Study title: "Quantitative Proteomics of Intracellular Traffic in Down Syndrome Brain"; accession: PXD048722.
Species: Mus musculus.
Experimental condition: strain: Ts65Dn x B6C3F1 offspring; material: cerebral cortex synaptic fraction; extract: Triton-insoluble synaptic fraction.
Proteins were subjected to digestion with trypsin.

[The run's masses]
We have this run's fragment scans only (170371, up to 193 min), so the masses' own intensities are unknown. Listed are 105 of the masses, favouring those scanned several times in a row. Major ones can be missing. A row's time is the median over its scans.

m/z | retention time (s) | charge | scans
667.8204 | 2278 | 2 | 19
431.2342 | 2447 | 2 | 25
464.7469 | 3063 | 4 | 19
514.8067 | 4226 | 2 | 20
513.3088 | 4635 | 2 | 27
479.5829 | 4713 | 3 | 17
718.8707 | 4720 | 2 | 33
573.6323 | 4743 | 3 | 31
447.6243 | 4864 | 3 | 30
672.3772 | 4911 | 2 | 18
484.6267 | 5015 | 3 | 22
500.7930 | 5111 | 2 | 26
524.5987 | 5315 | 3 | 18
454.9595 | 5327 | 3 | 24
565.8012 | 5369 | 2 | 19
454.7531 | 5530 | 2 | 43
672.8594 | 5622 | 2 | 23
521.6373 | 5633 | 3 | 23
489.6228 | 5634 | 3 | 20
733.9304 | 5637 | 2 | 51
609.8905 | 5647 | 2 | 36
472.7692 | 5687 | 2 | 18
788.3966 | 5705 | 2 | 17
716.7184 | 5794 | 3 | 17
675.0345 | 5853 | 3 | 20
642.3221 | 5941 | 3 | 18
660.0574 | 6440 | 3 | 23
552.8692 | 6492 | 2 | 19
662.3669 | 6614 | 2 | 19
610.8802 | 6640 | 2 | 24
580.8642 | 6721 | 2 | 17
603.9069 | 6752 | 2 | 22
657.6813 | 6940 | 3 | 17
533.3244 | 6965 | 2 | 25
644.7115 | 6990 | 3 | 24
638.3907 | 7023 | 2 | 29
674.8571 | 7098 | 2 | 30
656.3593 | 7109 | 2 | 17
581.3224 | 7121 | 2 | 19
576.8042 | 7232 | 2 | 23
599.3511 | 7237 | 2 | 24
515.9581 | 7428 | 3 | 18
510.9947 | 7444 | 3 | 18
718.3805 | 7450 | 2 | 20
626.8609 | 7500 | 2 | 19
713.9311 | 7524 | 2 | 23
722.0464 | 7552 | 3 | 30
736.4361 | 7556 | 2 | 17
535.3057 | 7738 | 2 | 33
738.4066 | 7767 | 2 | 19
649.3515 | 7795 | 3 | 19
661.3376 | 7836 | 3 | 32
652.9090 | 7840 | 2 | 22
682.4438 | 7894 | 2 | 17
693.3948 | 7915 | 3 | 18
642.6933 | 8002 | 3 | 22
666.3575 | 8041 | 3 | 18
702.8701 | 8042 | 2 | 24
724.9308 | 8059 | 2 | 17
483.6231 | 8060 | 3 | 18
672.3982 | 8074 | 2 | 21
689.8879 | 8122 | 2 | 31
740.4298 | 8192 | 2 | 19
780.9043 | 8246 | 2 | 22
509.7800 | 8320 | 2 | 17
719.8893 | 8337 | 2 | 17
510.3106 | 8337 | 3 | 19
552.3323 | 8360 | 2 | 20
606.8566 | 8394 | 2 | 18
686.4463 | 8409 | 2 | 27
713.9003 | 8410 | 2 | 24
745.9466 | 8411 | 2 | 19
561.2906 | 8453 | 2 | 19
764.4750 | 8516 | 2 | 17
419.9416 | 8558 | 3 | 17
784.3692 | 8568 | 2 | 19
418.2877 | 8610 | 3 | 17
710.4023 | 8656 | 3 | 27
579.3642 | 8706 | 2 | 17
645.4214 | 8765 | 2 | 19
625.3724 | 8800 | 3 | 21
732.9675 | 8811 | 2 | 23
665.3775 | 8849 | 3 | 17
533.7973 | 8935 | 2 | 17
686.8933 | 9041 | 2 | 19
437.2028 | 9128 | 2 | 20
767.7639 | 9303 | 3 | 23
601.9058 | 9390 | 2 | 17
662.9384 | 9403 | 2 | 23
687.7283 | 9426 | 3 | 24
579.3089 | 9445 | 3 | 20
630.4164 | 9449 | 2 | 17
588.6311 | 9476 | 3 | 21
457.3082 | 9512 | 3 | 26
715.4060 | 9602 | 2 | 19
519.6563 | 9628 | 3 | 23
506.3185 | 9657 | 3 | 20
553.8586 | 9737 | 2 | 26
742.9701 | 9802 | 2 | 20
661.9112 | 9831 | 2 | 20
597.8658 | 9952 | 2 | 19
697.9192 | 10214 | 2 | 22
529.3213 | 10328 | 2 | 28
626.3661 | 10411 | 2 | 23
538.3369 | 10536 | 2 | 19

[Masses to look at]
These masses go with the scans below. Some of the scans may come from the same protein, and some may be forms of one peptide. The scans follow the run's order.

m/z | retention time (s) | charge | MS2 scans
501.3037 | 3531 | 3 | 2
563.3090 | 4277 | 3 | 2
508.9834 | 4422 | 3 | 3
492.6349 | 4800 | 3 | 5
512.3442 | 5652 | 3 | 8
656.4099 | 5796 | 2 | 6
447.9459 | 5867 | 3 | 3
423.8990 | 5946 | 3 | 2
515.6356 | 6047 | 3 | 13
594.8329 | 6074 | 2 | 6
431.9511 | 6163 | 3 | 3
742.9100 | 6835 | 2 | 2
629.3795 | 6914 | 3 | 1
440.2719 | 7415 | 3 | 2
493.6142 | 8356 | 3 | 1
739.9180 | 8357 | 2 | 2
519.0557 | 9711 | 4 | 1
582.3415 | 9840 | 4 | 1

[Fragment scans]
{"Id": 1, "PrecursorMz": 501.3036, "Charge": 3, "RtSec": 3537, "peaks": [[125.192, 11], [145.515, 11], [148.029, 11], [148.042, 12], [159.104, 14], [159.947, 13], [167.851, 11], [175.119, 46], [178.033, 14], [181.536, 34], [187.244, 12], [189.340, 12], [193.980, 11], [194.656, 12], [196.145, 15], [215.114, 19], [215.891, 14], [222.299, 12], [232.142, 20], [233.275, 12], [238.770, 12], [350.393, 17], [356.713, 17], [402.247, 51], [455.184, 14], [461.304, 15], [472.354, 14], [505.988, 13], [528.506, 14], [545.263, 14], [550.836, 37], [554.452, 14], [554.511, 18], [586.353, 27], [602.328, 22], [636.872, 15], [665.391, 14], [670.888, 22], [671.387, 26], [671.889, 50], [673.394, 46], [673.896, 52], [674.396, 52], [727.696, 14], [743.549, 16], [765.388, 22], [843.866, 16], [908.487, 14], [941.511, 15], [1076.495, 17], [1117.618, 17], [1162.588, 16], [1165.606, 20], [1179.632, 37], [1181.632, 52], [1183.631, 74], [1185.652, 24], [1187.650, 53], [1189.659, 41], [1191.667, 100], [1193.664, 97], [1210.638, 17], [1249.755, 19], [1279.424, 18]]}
Leading candidate: (+304.21)-K(+304.21)YAEAVGR (90%)
Protein: Phosphoglycerate kinase 1 (Pgk1, P09411)
Peak identities:
ion	m/z
y(1)	175.12
y(2)-NH3	215.11
y(2)	232.14
y(4)	402.25
b(4) 2+	550.84
b(5) 2+	586.35
y(6)	602.33
y(7)	765.39

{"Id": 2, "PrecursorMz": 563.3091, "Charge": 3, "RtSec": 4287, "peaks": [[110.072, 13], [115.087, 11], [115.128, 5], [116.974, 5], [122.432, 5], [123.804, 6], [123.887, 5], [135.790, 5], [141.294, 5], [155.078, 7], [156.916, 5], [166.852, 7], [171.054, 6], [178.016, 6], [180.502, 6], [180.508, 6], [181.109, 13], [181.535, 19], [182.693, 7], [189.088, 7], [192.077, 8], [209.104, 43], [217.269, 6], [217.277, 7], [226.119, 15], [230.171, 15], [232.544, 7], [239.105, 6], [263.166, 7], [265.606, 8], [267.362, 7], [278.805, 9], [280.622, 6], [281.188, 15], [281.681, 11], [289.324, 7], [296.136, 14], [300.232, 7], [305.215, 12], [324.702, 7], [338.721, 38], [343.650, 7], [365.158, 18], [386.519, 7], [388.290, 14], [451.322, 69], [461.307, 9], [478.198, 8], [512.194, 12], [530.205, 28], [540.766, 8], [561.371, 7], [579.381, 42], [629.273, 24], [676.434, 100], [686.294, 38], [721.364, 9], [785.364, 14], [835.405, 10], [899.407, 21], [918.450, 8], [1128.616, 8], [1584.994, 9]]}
Leading candidate: AHSSM(+15.99)VGVNLPQK(+304.21) (99%)
Protein: Phosphoglycerate kinase 1 (Pgk1, P09411)
Peak identities:
ion	m/z
H immonium	110.07
a(2)	181.11
b(2)	209.10
internal PQ	226.12
b(5) 2+	265.61
y(2)-NH3 2+	281.68
b(3)	296.14
intact tag	305.22
y(3) 2+	338.72
b(7) 2+	343.65
b(4)-H2O	365.16
y(1)	451.32
b(5)-H2O	512.19
b(5)	530.21
y(2)-H2O	561.37
y(2)	579.38
b(6)	629.27
y(3)	676.43
b(7)	686.29
b(8)-CH4SO	721.36
b(8)	785.36
b(9)-CH4SO	835.41
b(9)	899.41

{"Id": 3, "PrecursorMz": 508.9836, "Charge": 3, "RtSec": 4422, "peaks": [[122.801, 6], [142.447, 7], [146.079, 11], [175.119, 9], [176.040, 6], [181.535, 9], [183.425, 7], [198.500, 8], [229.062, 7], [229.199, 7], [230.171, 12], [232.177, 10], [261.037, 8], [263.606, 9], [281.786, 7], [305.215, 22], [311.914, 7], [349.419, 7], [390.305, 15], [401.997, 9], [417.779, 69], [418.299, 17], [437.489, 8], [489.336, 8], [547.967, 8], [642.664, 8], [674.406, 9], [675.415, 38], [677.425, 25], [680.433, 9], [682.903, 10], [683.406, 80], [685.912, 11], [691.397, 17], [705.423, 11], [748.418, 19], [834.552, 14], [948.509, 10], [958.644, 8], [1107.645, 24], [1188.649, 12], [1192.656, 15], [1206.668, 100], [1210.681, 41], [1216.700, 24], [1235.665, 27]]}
Leading candidate: (+304.21)-IASDGLK(+304.21)GR (98%)
Protein: Small ribosomal subunit protein eS1 (Rps3a, P97351)
Peak identities:
ion	m/z
y(1)	175.12
intact tag	305.22
a(1)	390.31
y(5) 2+	417.78
b(1)	418.30
b(2)	489.34
b(4)	691.40
b(5)	748.42
y(5)	834.55
y(8)	1107.65

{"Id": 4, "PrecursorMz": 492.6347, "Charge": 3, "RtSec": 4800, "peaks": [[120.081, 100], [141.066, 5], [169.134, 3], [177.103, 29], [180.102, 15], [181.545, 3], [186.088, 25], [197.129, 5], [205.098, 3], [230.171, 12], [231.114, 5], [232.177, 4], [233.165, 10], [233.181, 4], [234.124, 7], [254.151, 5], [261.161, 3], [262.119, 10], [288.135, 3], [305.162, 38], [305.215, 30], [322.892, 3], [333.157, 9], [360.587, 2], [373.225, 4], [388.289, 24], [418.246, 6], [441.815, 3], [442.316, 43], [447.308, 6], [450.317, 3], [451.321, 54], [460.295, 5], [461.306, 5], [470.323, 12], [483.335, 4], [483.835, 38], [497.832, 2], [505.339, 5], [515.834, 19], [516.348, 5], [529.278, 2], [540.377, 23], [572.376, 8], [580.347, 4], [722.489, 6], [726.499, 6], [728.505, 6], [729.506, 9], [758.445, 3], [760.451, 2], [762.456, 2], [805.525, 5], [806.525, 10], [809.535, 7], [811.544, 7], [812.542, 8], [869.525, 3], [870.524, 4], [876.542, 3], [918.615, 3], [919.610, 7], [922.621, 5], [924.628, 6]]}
Leading candidate: AGGFLM(+15.99)K(+304.21)K(+304.21) (99%)
Protein: Phosphoglycerate kinase 1 (Pgk1, P09411)
Peak identities:
ion	m/z
F immonium	120.08
b(3)	186.09
internal GGF	262.12
a(4)	305.16
intact tag	305.22
b(4)	333.16
y(2) 2+	442.32
y(1)	451.32
y(3)-CH4SO 2+	483.84
y(3) 2+	515.83
b(6)-CH4SO	529.28
y(4)-CH4SO 2+	540.38
y(4) 2+	572.38

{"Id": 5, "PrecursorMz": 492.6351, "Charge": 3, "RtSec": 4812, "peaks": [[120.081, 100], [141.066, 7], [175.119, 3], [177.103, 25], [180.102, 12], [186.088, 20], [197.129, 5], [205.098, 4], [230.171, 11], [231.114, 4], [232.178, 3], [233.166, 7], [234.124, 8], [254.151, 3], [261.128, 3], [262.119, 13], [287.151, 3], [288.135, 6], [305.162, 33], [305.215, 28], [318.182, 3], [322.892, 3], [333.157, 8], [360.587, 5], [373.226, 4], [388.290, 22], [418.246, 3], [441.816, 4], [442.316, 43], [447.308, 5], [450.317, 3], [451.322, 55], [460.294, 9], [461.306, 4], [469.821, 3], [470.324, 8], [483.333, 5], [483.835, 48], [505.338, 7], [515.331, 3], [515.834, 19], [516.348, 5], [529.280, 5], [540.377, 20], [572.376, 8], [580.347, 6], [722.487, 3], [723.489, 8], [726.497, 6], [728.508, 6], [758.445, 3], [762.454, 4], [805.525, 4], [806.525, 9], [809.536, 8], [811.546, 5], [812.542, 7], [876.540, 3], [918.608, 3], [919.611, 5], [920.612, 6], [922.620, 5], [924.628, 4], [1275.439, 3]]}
The same precursor as scan 4 and at about the same time. Recurring here: scan 4's b(3), b(4), y(1), y(2) 2+, y(3) 2+ and y(4) 2+.
Leading candidate: AGGFLM(+15.99)K(+304.21)K(+304.21) (99%)
Protein: Phosphoglycerate kinase 1 (Pgk1, P09411)
Peak identities:
ion	m/z
F immonium	120.08
b(3)	186.09
internal GGF	262.12
a(4)	305.16
intact tag	305.22
internal GFL	318.18
b(4)	333.16
y(2) 2+	442.32
y(1)	451.32
y(3)-CH4SO 2+	483.84
y(3) 2+	515.83
b(6)-CH4SO	529.28
y(4)-CH4SO 2+	540.38
y(4) 2+	572.38

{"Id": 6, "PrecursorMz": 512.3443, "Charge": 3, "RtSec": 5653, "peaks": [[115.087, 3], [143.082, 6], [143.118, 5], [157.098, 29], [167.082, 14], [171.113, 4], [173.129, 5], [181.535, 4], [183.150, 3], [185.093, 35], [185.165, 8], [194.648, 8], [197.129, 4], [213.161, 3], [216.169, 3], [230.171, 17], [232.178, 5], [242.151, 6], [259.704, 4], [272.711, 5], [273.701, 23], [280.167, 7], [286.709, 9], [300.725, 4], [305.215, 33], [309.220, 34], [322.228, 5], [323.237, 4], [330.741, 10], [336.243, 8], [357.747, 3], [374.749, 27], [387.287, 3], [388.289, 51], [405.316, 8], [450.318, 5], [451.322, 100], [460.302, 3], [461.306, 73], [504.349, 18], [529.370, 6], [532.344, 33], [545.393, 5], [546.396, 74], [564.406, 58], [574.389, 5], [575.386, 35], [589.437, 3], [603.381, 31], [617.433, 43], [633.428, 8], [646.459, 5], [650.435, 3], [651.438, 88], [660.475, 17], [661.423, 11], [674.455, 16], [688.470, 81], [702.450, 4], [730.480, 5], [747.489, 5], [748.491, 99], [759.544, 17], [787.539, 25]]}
Leading candidate: IK(+304.21)AAVPSIK(+304.21) (99%)
Protein: Phosphoglycerate kinase 1 (Pgk1, P09411)
Peak identities:
ion	m/z
internal AA-CO	115.09
internal AA	143.08
internal AV-CO	143.12
internal PS-CO	157.10
internal PS-H2O	167.08
internal AV	171.11
internal PS	185.09
internal VP	197.13
internal AAV	242.15
b(2) 2+	273.70
intact tag	305.22
b(3) 2+	309.22
y(4) 2+	374.75
y(1)	451.32
internal K(+304.21)A	504.35
b(2)-NH3	529.37
b(2)	546.40
y(2)	564.41
internal K(+304.21)AA	575.39
a(3)	589.44
b(3)	617.43
y(3)-H2O	633.43
y(3)	651.44
a(4)	660.48
internal K(+304.21)AAV	674.46
b(4)	688.47
y(4)-H2O	730.48
y(4)	748.49
a(5)	759.54
b(5)	787.54

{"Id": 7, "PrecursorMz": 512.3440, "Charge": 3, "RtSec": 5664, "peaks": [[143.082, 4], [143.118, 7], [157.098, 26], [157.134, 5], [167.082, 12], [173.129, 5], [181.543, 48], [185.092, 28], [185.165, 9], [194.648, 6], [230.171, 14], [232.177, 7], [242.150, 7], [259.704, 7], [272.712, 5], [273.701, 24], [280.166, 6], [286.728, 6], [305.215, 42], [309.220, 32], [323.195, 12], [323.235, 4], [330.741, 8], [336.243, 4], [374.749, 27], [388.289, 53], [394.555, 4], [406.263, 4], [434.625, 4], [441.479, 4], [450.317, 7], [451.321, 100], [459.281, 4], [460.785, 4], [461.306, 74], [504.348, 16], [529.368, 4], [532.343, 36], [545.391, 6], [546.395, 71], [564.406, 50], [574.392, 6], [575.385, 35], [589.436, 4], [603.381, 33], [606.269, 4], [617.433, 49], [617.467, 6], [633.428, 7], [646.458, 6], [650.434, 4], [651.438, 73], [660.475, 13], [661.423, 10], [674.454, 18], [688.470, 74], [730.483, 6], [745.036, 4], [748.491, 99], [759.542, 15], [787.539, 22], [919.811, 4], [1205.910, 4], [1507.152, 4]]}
Same precursor as scan 6 and at about the same time. Recurring here: scan 6's b(3) 2+, b(4), b(5), y(1), y(2), y(3), y(4) and y(4) 2+.
Leading candidate: IK(+304.21)AAVPSIK(+304.21) (99%)
Protein: Phosphoglycerate kinase 1 (Pgk1, P09411)
Peak identities:
ion	m/z
internal AA	143.08
internal PS-CO	157.10
internal PS-H2O	167.08
internal PS	185.09
internal AAV	242.15
b(2) 2+	273.70
intact tag	305.22
b(3) 2+	309.22
y(4) 2+	374.75
y(1)	451.32
internal K(+304.21)A	504.35
b(2)-NH3	529.37
b(2)	546.40
y(2)	564.41
internal K(+304.21)AA	575.39
a(3)	589.44
b(3)	617.43
y(3)-H2O	633.43
y(3)	651.44
a(4)	660.48
internal K(+304.21)AAV	674.45
b(4)	688.47
y(4)-H2O	730.48
y(4)	748.49
a(5)	759.54
b(5)	787.54

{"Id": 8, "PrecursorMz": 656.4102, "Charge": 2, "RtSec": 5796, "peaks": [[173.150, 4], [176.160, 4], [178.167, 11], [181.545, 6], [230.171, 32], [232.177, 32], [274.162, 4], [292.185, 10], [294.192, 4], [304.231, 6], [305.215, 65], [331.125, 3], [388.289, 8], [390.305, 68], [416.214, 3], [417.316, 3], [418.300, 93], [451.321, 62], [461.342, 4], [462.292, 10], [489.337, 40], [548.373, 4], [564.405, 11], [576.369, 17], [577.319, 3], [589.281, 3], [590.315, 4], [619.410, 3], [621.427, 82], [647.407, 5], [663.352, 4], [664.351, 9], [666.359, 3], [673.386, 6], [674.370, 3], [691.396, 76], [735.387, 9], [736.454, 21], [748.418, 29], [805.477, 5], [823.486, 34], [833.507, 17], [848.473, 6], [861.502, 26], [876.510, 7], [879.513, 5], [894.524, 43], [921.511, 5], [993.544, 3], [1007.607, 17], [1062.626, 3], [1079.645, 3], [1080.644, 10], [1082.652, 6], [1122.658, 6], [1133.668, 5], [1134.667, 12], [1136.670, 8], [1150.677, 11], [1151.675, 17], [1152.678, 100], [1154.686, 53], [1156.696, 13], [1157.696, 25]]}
Relative to scan 3, this peptide measures about 213.12 Da lighter. Shared peaks include that scan's b(1), b(2), b(4) and b(5). Moved by the same mass: scan 3's y(5) to 621.43 (y(3) here), y(8) to 894.52 (y(6) here).
Leading candidate: (+304.21)-IASDGLK(+304.21) (99%)
Protein: Small ribosomal subunit protein eS1 (Rps3a, P97351)
Peak identities:
ion	m/z
intact tag	305.22
internal ASDG	331.13
a(1)	390.31
b(1)	418.30
y(1)	451.32
a(2)	461.34
b(2)	489.34
a(3)	548.37
y(2)	564.41
b(3)	576.37
y(3)	621.43
prec-H2O 2+	647.41
b(4)-H2O	673.39
b(4)	691.40
y(4)	736.45
b(5)	748.42
y(5)-H2O	805.48
y(5)	823.49
a(6)	833.51
b(6)	861.50
y(6)-H2O	876.51
y(6)	894.52

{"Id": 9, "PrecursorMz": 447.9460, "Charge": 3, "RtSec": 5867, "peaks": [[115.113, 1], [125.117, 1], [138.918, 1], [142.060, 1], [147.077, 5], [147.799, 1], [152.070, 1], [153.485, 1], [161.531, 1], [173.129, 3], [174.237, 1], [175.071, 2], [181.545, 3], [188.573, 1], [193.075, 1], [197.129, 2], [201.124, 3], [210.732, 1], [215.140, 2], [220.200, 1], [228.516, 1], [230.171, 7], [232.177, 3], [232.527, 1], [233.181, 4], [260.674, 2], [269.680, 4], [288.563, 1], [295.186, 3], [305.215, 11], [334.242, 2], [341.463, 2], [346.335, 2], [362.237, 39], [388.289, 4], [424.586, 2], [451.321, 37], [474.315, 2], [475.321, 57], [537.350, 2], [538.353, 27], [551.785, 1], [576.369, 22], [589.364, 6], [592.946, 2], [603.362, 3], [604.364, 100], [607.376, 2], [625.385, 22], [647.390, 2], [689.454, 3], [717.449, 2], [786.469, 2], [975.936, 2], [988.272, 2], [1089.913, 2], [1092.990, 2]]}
Leading candidate: (+304.21)-GLEISSK(+304.21) (98%)
Protein: Trafficking protein particle complex subunit 9 (Trappc9, Q3U0M1)
Peak identities:
ion	m/z
internal SS-CO	147.08
internal IS-CO	173.13
internal SS	175.07
internal IS	201.12
y(2)-H2O 2+	260.67
y(2) 2+	269.68
intact tag	305.22
a(1)	334.24
b(1)	362.24
y(1)	451.32
b(2)	475.32
y(2)	538.35
a(3)	576.37
b(3)	604.36
y(3)-H2O	607.38
y(3)	625.39
a(4)	689.45
b(4)	717.45
b(5)-H2O	786.47

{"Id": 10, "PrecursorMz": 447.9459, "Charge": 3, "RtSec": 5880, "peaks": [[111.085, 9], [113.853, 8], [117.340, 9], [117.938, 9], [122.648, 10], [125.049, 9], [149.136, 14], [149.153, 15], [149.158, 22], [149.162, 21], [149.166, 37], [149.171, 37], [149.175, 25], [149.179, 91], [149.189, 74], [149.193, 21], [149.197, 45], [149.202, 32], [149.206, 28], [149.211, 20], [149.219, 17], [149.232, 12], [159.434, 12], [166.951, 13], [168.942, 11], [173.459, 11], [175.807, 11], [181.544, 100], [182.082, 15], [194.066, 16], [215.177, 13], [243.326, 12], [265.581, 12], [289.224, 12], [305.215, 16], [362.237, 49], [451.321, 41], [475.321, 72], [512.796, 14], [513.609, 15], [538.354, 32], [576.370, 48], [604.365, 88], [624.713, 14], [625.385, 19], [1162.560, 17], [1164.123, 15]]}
Same precursor as scan 9 and at about the same time. The peaks in common include scan 9's b(1), b(2), b(3), y(1), y(2) and y(3).
Leading candidate: (+304.21)-GLEISSK(+304.21) (98%)
Protein: Trafficking protein particle complex subunit 9 (Trappc9, Q3U0M1)
Peak identities:
ion	m/z
intact tag	305.22
b(1)	362.24
y(1)	451.32
b(2)	475.32
y(2)	538.35
a(3)	576.37
b(3)	604.37
y(3)	625.39

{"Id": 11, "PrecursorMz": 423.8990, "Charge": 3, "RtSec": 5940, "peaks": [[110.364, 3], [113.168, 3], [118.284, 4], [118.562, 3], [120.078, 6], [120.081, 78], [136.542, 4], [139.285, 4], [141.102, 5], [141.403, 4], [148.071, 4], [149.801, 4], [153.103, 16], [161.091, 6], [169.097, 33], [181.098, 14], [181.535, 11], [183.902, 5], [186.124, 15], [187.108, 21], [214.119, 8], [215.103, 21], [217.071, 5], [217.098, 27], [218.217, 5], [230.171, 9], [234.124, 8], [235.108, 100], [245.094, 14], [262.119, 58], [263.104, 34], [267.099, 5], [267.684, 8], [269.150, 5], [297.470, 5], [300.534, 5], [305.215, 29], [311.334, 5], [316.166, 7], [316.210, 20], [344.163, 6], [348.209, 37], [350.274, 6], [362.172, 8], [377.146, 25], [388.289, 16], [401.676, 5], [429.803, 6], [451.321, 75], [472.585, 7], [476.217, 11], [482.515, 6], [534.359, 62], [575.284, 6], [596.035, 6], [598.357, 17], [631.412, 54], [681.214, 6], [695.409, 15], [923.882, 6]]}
Leading candidate: VDFNVPM(+15.99)K(+304.21) (99%)
Protein: Phosphoglycerate kinase 1 (Pgk1, P09411) (or a close relative)
Peak identities:
ion	m/z
F immonium	120.08
a(2)	187.11
b(2)	215.10
intact tag	305.22
y(3)-CH4SO 2+	316.21
b(3)-H2O	344.16
y(3) 2+	348.21
b(3)	362.17
internal DFN	377.15
y(1)	451.32
b(4)	476.22
y(2)-CH4SO	534.36
b(5)	575.28
y(2)	598.36
y(3)-CH4SO	631.41
y(3)	695.41

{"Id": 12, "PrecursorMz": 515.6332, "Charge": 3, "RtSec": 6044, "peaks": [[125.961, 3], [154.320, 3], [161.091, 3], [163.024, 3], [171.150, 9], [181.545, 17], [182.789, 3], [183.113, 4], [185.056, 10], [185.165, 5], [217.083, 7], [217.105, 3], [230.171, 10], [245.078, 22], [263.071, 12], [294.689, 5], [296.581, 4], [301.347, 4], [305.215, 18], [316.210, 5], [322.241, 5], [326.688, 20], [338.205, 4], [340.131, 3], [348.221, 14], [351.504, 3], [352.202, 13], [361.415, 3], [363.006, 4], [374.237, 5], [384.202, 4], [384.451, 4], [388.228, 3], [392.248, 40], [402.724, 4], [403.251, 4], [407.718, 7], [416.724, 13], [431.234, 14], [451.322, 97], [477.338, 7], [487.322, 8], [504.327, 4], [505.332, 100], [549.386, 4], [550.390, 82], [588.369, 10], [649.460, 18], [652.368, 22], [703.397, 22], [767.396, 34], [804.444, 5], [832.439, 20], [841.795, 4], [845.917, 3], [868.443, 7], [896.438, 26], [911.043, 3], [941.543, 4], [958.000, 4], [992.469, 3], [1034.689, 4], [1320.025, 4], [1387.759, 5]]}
Leading candidate: (+304.21)-SLM(+15.99)DEVVK(+304.21) (99%)
Protein: Phosphoglycerate kinase 1 (Pgk1, P09411)
Peak identities:
ion	m/z
internal DE-CO	217.08
internal DE	245.08
internal M(+15.99)D	263.07
intact tag	305.22
b(1)	392.25
y(1)	451.32
a(2)	477.34
b(2)-H2O	487.32
b(2)	505.33
y(2)	550.39
b(3)-CH4SO	588.37
y(3)	649.46
b(3)	652.37
b(4)-CH4SO	703.40
b(4)	767.40
b(5)-CH4SO	832.44
a(5)	868.44
b(5)	896.44

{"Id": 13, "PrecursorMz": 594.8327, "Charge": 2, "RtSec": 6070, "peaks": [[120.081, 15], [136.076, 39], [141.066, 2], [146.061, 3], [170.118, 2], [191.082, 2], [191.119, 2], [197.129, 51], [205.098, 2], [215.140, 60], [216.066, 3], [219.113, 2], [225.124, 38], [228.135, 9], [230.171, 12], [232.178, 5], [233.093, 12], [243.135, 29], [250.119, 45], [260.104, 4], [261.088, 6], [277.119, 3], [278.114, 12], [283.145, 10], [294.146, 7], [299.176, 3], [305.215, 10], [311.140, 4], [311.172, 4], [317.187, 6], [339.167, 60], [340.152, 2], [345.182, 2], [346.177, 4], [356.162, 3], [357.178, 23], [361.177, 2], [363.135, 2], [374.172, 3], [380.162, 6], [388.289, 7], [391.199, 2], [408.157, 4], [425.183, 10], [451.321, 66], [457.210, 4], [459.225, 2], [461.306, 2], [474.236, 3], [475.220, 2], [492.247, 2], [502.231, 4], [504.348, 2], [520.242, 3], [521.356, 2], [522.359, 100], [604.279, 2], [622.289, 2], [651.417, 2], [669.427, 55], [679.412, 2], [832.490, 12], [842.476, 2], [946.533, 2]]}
Leading candidate: ELNYFAK(+304.21) (98%)
Protein: Phosphoglycerate kinase 1 (Pgk1, P09411)
Peak identities:
ion	m/z
F immonium	120.08
Y immonium	136.08
internal FA-CO	191.12
a(2)	215.14
internal FA	219.11
b(2)-H2O	225.12
internal LN	228.14
b(2)	243.14
internal NY-CO	250.12
internal NY	278.11
internal YF-CO	283.15
intact tag	305.22
internal YF	311.14
b(3)-H2O	339.17
b(3)-NH3	340.15
b(3)	357.18
internal LNY	391.20
internal NYF	425.18
y(1)	451.32
a(4)	492.25
b(4)-H2O	502.23
y(2)-H2O	504.35
b(4)	520.24
y(2)	522.36
y(3)-H2O	651.42
y(3)	669.43
y(4)	832.49
y(5)	946.53

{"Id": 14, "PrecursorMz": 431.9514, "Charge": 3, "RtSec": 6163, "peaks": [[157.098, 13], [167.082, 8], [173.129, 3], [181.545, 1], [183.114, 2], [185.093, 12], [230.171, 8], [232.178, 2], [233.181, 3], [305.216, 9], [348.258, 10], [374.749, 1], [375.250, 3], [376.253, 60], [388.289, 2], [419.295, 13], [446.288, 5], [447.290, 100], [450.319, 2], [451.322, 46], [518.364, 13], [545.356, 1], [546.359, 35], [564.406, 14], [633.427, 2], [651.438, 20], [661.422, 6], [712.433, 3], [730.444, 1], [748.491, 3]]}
Compared with scan 7, this peptide measures about 241.18 Da lighter. Shared peaks include that scan's y(1), y(2), y(3), y(4) and y(4) 2+. Moved by the same mass: that scan's b(3) to 376.25 (b(1) here), b(4) to 447.29 (b(2) here), b(5) to 546.36 (b(3) here).
Leading candidate: (+304.21)-AAVPSIK(+304.21) (99%)
Protein: Phosphoglycerate kinase 1 (Pgk1, P09411)
Peak identities:
ion	m/z
internal PS-CO	157.10
internal PS-H2O	167.08
internal PS	185.09
intact tag	305.22
a(1)	348.26
y(4) 2+	374.75
b(1)	376.25
a(2)	419.30
b(2)	447.29
y(1)	451.32
a(3)	518.36
b(3)	546.36
y(2)	564.41
y(3)-H2O	633.43
y(3)	651.44
b(5)-H2O	712.43
b(5)	730.44
y(4)	748.49

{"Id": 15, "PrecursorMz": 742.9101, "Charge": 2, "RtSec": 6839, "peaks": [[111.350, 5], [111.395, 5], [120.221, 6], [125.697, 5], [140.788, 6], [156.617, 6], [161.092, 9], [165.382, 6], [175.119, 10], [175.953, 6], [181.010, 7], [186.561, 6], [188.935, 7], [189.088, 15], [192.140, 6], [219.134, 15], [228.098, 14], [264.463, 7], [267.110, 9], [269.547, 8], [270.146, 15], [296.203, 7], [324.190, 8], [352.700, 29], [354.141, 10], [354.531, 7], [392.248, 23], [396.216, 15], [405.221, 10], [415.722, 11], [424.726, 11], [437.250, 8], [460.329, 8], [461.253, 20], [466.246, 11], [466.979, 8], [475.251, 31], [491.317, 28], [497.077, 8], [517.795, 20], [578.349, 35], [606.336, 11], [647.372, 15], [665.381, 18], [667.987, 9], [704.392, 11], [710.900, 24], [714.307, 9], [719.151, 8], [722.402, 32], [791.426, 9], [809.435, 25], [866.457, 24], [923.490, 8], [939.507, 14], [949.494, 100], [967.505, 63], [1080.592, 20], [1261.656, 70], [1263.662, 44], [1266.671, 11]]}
Leading candidate: (+304.21)-SVSSGSGTLVSTV (99%)
Protein: Isoform 2 of BAR/IMD domain-containing adapter protein 2 (Baiap2, Q8BKX1-2) (or a close relative)
Peak identities:
ion	m/z
internal ST-CO	161.09
internal ST	189.09
y(2)	219.13
b(1)	392.25
b(2)	491.32
b(3)	578.35
b(4)-H2O	647.37
b(4)	665.38
b(5)-H2O	704.39
b(5)	722.40
b(6)-H2O	791.43
b(6)	809.44
b(7)	866.46
a(8)	939.51
b(8)-H2O	949.49
b(8)	967.51
b(9)	1080.59

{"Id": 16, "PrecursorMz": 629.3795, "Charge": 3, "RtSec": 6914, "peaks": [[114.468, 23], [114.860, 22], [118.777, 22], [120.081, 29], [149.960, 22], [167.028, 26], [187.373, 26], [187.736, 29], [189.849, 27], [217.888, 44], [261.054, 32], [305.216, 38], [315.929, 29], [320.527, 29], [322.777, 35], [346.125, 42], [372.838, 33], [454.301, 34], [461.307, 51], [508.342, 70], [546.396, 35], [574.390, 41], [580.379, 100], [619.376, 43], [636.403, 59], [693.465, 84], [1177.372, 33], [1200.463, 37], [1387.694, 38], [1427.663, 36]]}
Leading candidate: FK(+304.21)LITEDVQGK(+304.21) (99%)
Protein: Small ribosomal subunit protein eS1 (Rps3a, P97351)
Peak identities:
ion	m/z
F immonium	120.08
intact tag	305.22
internal TED	346.13
b(5) 2+	454.30
y(2)	508.34
b(2)	580.38
y(3)-NH3	619.38
y(3)	636.40
b(3)	693.47

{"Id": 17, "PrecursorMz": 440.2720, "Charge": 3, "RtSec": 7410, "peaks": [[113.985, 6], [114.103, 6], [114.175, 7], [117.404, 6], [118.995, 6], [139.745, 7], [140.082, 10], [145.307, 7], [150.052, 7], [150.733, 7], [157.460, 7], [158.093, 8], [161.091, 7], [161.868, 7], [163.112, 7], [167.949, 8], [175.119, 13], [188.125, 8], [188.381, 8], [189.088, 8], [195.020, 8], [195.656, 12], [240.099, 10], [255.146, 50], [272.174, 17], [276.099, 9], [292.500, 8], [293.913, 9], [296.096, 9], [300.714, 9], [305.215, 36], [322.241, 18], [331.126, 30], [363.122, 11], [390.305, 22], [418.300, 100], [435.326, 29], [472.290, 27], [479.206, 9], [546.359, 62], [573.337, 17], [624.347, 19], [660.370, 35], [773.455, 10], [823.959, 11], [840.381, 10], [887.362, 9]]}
Leading candidate: (+304.21)-LQISTSLPR (99%)
Protein: Trafficking protein particle complex subunit 9 (Trappc9, Q3U0M1)
Peak identities:
ion	m/z
y(1)-NH3	158.09
internal ST-CO	161.09
y(1)	175.12
internal ST	189.09
y(2)-NH3	255.15
y(2)	272.17
intact tag	305.22
a(1)	390.31
b(1)	418.30
y(4)	472.29
b(2)	546.36
y(5)	573.34
y(6)	660.37
y(7)	773.46

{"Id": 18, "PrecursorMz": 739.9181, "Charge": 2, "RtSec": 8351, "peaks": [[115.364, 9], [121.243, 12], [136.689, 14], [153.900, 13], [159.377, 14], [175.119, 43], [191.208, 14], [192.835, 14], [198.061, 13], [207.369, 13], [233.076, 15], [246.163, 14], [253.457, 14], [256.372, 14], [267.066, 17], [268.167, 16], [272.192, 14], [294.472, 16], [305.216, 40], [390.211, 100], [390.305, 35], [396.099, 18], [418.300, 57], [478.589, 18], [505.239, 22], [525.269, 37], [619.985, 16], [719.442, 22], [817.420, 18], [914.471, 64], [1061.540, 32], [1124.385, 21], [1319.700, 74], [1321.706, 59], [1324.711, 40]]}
Leading candidate: (+304.21)-IFPGLAADQSR (99%)
Protein: Beta-2-syntrophin (Sntb2, Q61235)
Peak identities:
ion	m/z
y(1)	175.12
internal PGL	268.17
intact tag	305.22
y(3)	390.21
a(1)	390.31
b(1)	418.30
y(4)	505.24
internal PGLAAD	525.27
b(4)	719.44
y(8)	817.42
y(9)	914.47
y(10)	1061.54

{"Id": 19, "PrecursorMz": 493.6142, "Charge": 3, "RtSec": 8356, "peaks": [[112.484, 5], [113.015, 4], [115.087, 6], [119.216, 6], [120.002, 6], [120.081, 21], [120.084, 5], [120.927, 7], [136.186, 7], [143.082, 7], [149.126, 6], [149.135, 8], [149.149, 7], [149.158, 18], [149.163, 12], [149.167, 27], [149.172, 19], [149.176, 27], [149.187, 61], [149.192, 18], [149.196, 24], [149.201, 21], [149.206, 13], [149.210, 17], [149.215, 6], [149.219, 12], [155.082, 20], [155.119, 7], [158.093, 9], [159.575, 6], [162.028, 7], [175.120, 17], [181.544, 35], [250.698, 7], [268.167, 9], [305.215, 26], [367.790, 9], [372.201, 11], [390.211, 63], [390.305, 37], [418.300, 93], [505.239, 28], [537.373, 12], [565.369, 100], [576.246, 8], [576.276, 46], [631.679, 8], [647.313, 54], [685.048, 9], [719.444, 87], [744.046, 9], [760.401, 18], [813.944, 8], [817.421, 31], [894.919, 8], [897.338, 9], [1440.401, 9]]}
The same neutral mass as scan 18, at another charge and at about the same time. The peaks in common include that scan's b(1), b(4), y(1), y(3), y(4) and y(8).
Leading candidate: (+304.21)-IFPGLAADQSR (99%)
Protein: Beta-2-syntrophin (Sntb2, Q61235)
Peak identities:
ion	m/z
internal AA-CO	115.09
F immonium	120.08
internal AA	143.08
internal PG	155.08
y(1)-NH3	158.09
y(1)	175.12
internal PGL	268.17
intact tag	305.22
y(3)-H2O	372.20
y(3)	390.21
a(1)	390.31
b(1)	418.30
y(4)	505.24
a(2)	537.37
b(2)	565.37
y(5)	576.28
y(6)	647.31
b(4)	719.44
y(7)	760.40
y(8)	817.42

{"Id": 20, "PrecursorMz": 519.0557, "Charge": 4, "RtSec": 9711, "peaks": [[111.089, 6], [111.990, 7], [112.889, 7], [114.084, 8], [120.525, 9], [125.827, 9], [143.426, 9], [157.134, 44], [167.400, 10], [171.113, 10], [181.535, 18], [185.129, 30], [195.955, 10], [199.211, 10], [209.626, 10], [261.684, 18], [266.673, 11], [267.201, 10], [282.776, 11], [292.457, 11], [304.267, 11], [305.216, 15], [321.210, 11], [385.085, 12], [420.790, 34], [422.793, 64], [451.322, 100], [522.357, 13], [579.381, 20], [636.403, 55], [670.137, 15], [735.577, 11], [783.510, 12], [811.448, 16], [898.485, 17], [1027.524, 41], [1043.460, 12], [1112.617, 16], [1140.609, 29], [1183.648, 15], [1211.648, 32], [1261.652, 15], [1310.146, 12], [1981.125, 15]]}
Leading candidate: ALESPERPFLAILGGAK(+304.21) (99%)
Protein: Phosphoglycerate kinase 1 (Pgk1, P09411)
Peak identities:
ion	m/z
a(2)	157.13
internal LG	171.11
b(2)	185.13
y(2) 2+	261.68
intact tag	305.22
y(1)	451.32
y(2)	522.36
y(3)	579.38
y(4)	636.40
b(9)	1027.52
a(10)	1112.62
b(10)	1140.61
a(11)	1183.65
b(11)	1211.65

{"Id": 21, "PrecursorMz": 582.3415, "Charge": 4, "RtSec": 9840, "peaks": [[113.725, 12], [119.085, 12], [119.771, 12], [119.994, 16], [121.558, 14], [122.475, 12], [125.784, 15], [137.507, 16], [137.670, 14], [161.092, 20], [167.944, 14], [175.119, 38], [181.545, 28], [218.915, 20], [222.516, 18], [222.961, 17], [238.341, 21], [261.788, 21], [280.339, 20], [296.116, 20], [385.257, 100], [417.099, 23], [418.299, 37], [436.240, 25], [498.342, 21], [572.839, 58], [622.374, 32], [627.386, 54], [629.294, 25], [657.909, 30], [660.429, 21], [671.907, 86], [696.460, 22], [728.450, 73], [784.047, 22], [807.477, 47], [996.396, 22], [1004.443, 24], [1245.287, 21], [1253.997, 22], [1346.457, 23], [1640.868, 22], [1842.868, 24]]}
Leading candidate: (+304.21)-LLEVDNRVVLPM(+15.99)ELPIR (99%)
Protein: Cytochrome c oxidase subunit 2 (Mtco2, P00405)
Peak identities:
ion	m/z
y(1)	175.12
y(3)	385.26
b(1)	418.30
y(7) 2+	436.24
y(4)	498.34
b(7) 2+	572.84
b(8) 2+	622.37
y(5)	627.39
b(3)	660.43
b(9) 2+	671.91
b(10) 2+	728.45
y(7)-CH4SO	807.48

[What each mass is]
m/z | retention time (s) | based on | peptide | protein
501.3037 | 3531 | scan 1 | (+304.21)-K(+304.21)YAEAVGR | Pgk1
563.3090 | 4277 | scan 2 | AHSSM(+15.99)VGVNLPQK(+304.21) | Pgk1
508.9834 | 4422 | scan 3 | (+304.21)-IASDGLK(+304.21)GR | Rps3a
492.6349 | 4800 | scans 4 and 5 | AGGFLM(+15.99)K(+304.21)K(+304.21) | Pgk1
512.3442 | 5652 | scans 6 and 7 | IK(+304.21)AAVPSIK(+304.21) | Pgk1
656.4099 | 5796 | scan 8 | (+304.21)-IASDGLK(+304.21) | Rps3a
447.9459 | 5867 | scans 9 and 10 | (+304.21)-GLEISSK(+304.21) | Trappc9
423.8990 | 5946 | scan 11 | VDFNVPM(+15.99)K(+304.21) | Pgk1 (or a close relative)
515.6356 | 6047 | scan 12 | (+304.21)-SLM(+15.99)DEVVK(+304.21) | Pgk1
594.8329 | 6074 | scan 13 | ELNYFAK(+304.21) | Pgk1
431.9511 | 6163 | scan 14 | (+304.21)-AAVPSIK(+304.21) | Pgk1
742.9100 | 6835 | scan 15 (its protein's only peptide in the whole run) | (+304.21)-SVSSGSGTLVSTV | Baiap2 (or a close relative) (rests on one peptide)
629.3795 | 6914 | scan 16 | FK(+304.21)LITEDVQGK(+304.21) | Rps3a
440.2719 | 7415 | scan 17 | (+304.21)-LQISTSLPR | Trappc9
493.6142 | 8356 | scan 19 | (+304.21)-IFPGLAADQSR | Sntb2
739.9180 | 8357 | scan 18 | (+304.21)-IFPGLAADQSR | Sntb2
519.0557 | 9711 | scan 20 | ALESPERPFLAILGGAK(+304.21) | Pgk1
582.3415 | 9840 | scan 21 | (+304.21)-LLEVDNRVVLPM(+15.99)ELPIR | Mtco2

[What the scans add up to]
- Scans 1, 2, 4, 5, 6, 7, 11, 12, 13, 14 and 20: 9 peptides of Phosphoglycerate kinase 1 (Pgk1, P09411). These scans cover residues 23-30, 40-48, 172-216, 323-330 and 354-361 of its 417 residues. 1 of the peptides could also come from a close relative.
- Scans 3, 8 and 16: 3 peptides of Small ribosomal subunit protein eS1 (Rps3a, P97351). These scans cover residues 57-65 and 84-94 of its 264 residues.
- Scans 9, 10 and 17: 2 peptides of Trafficking protein particle complex subunit 9 (Trappc9, Q3U0M1). These scans cover residues 697-705 and 975-981 of its 1148 residues.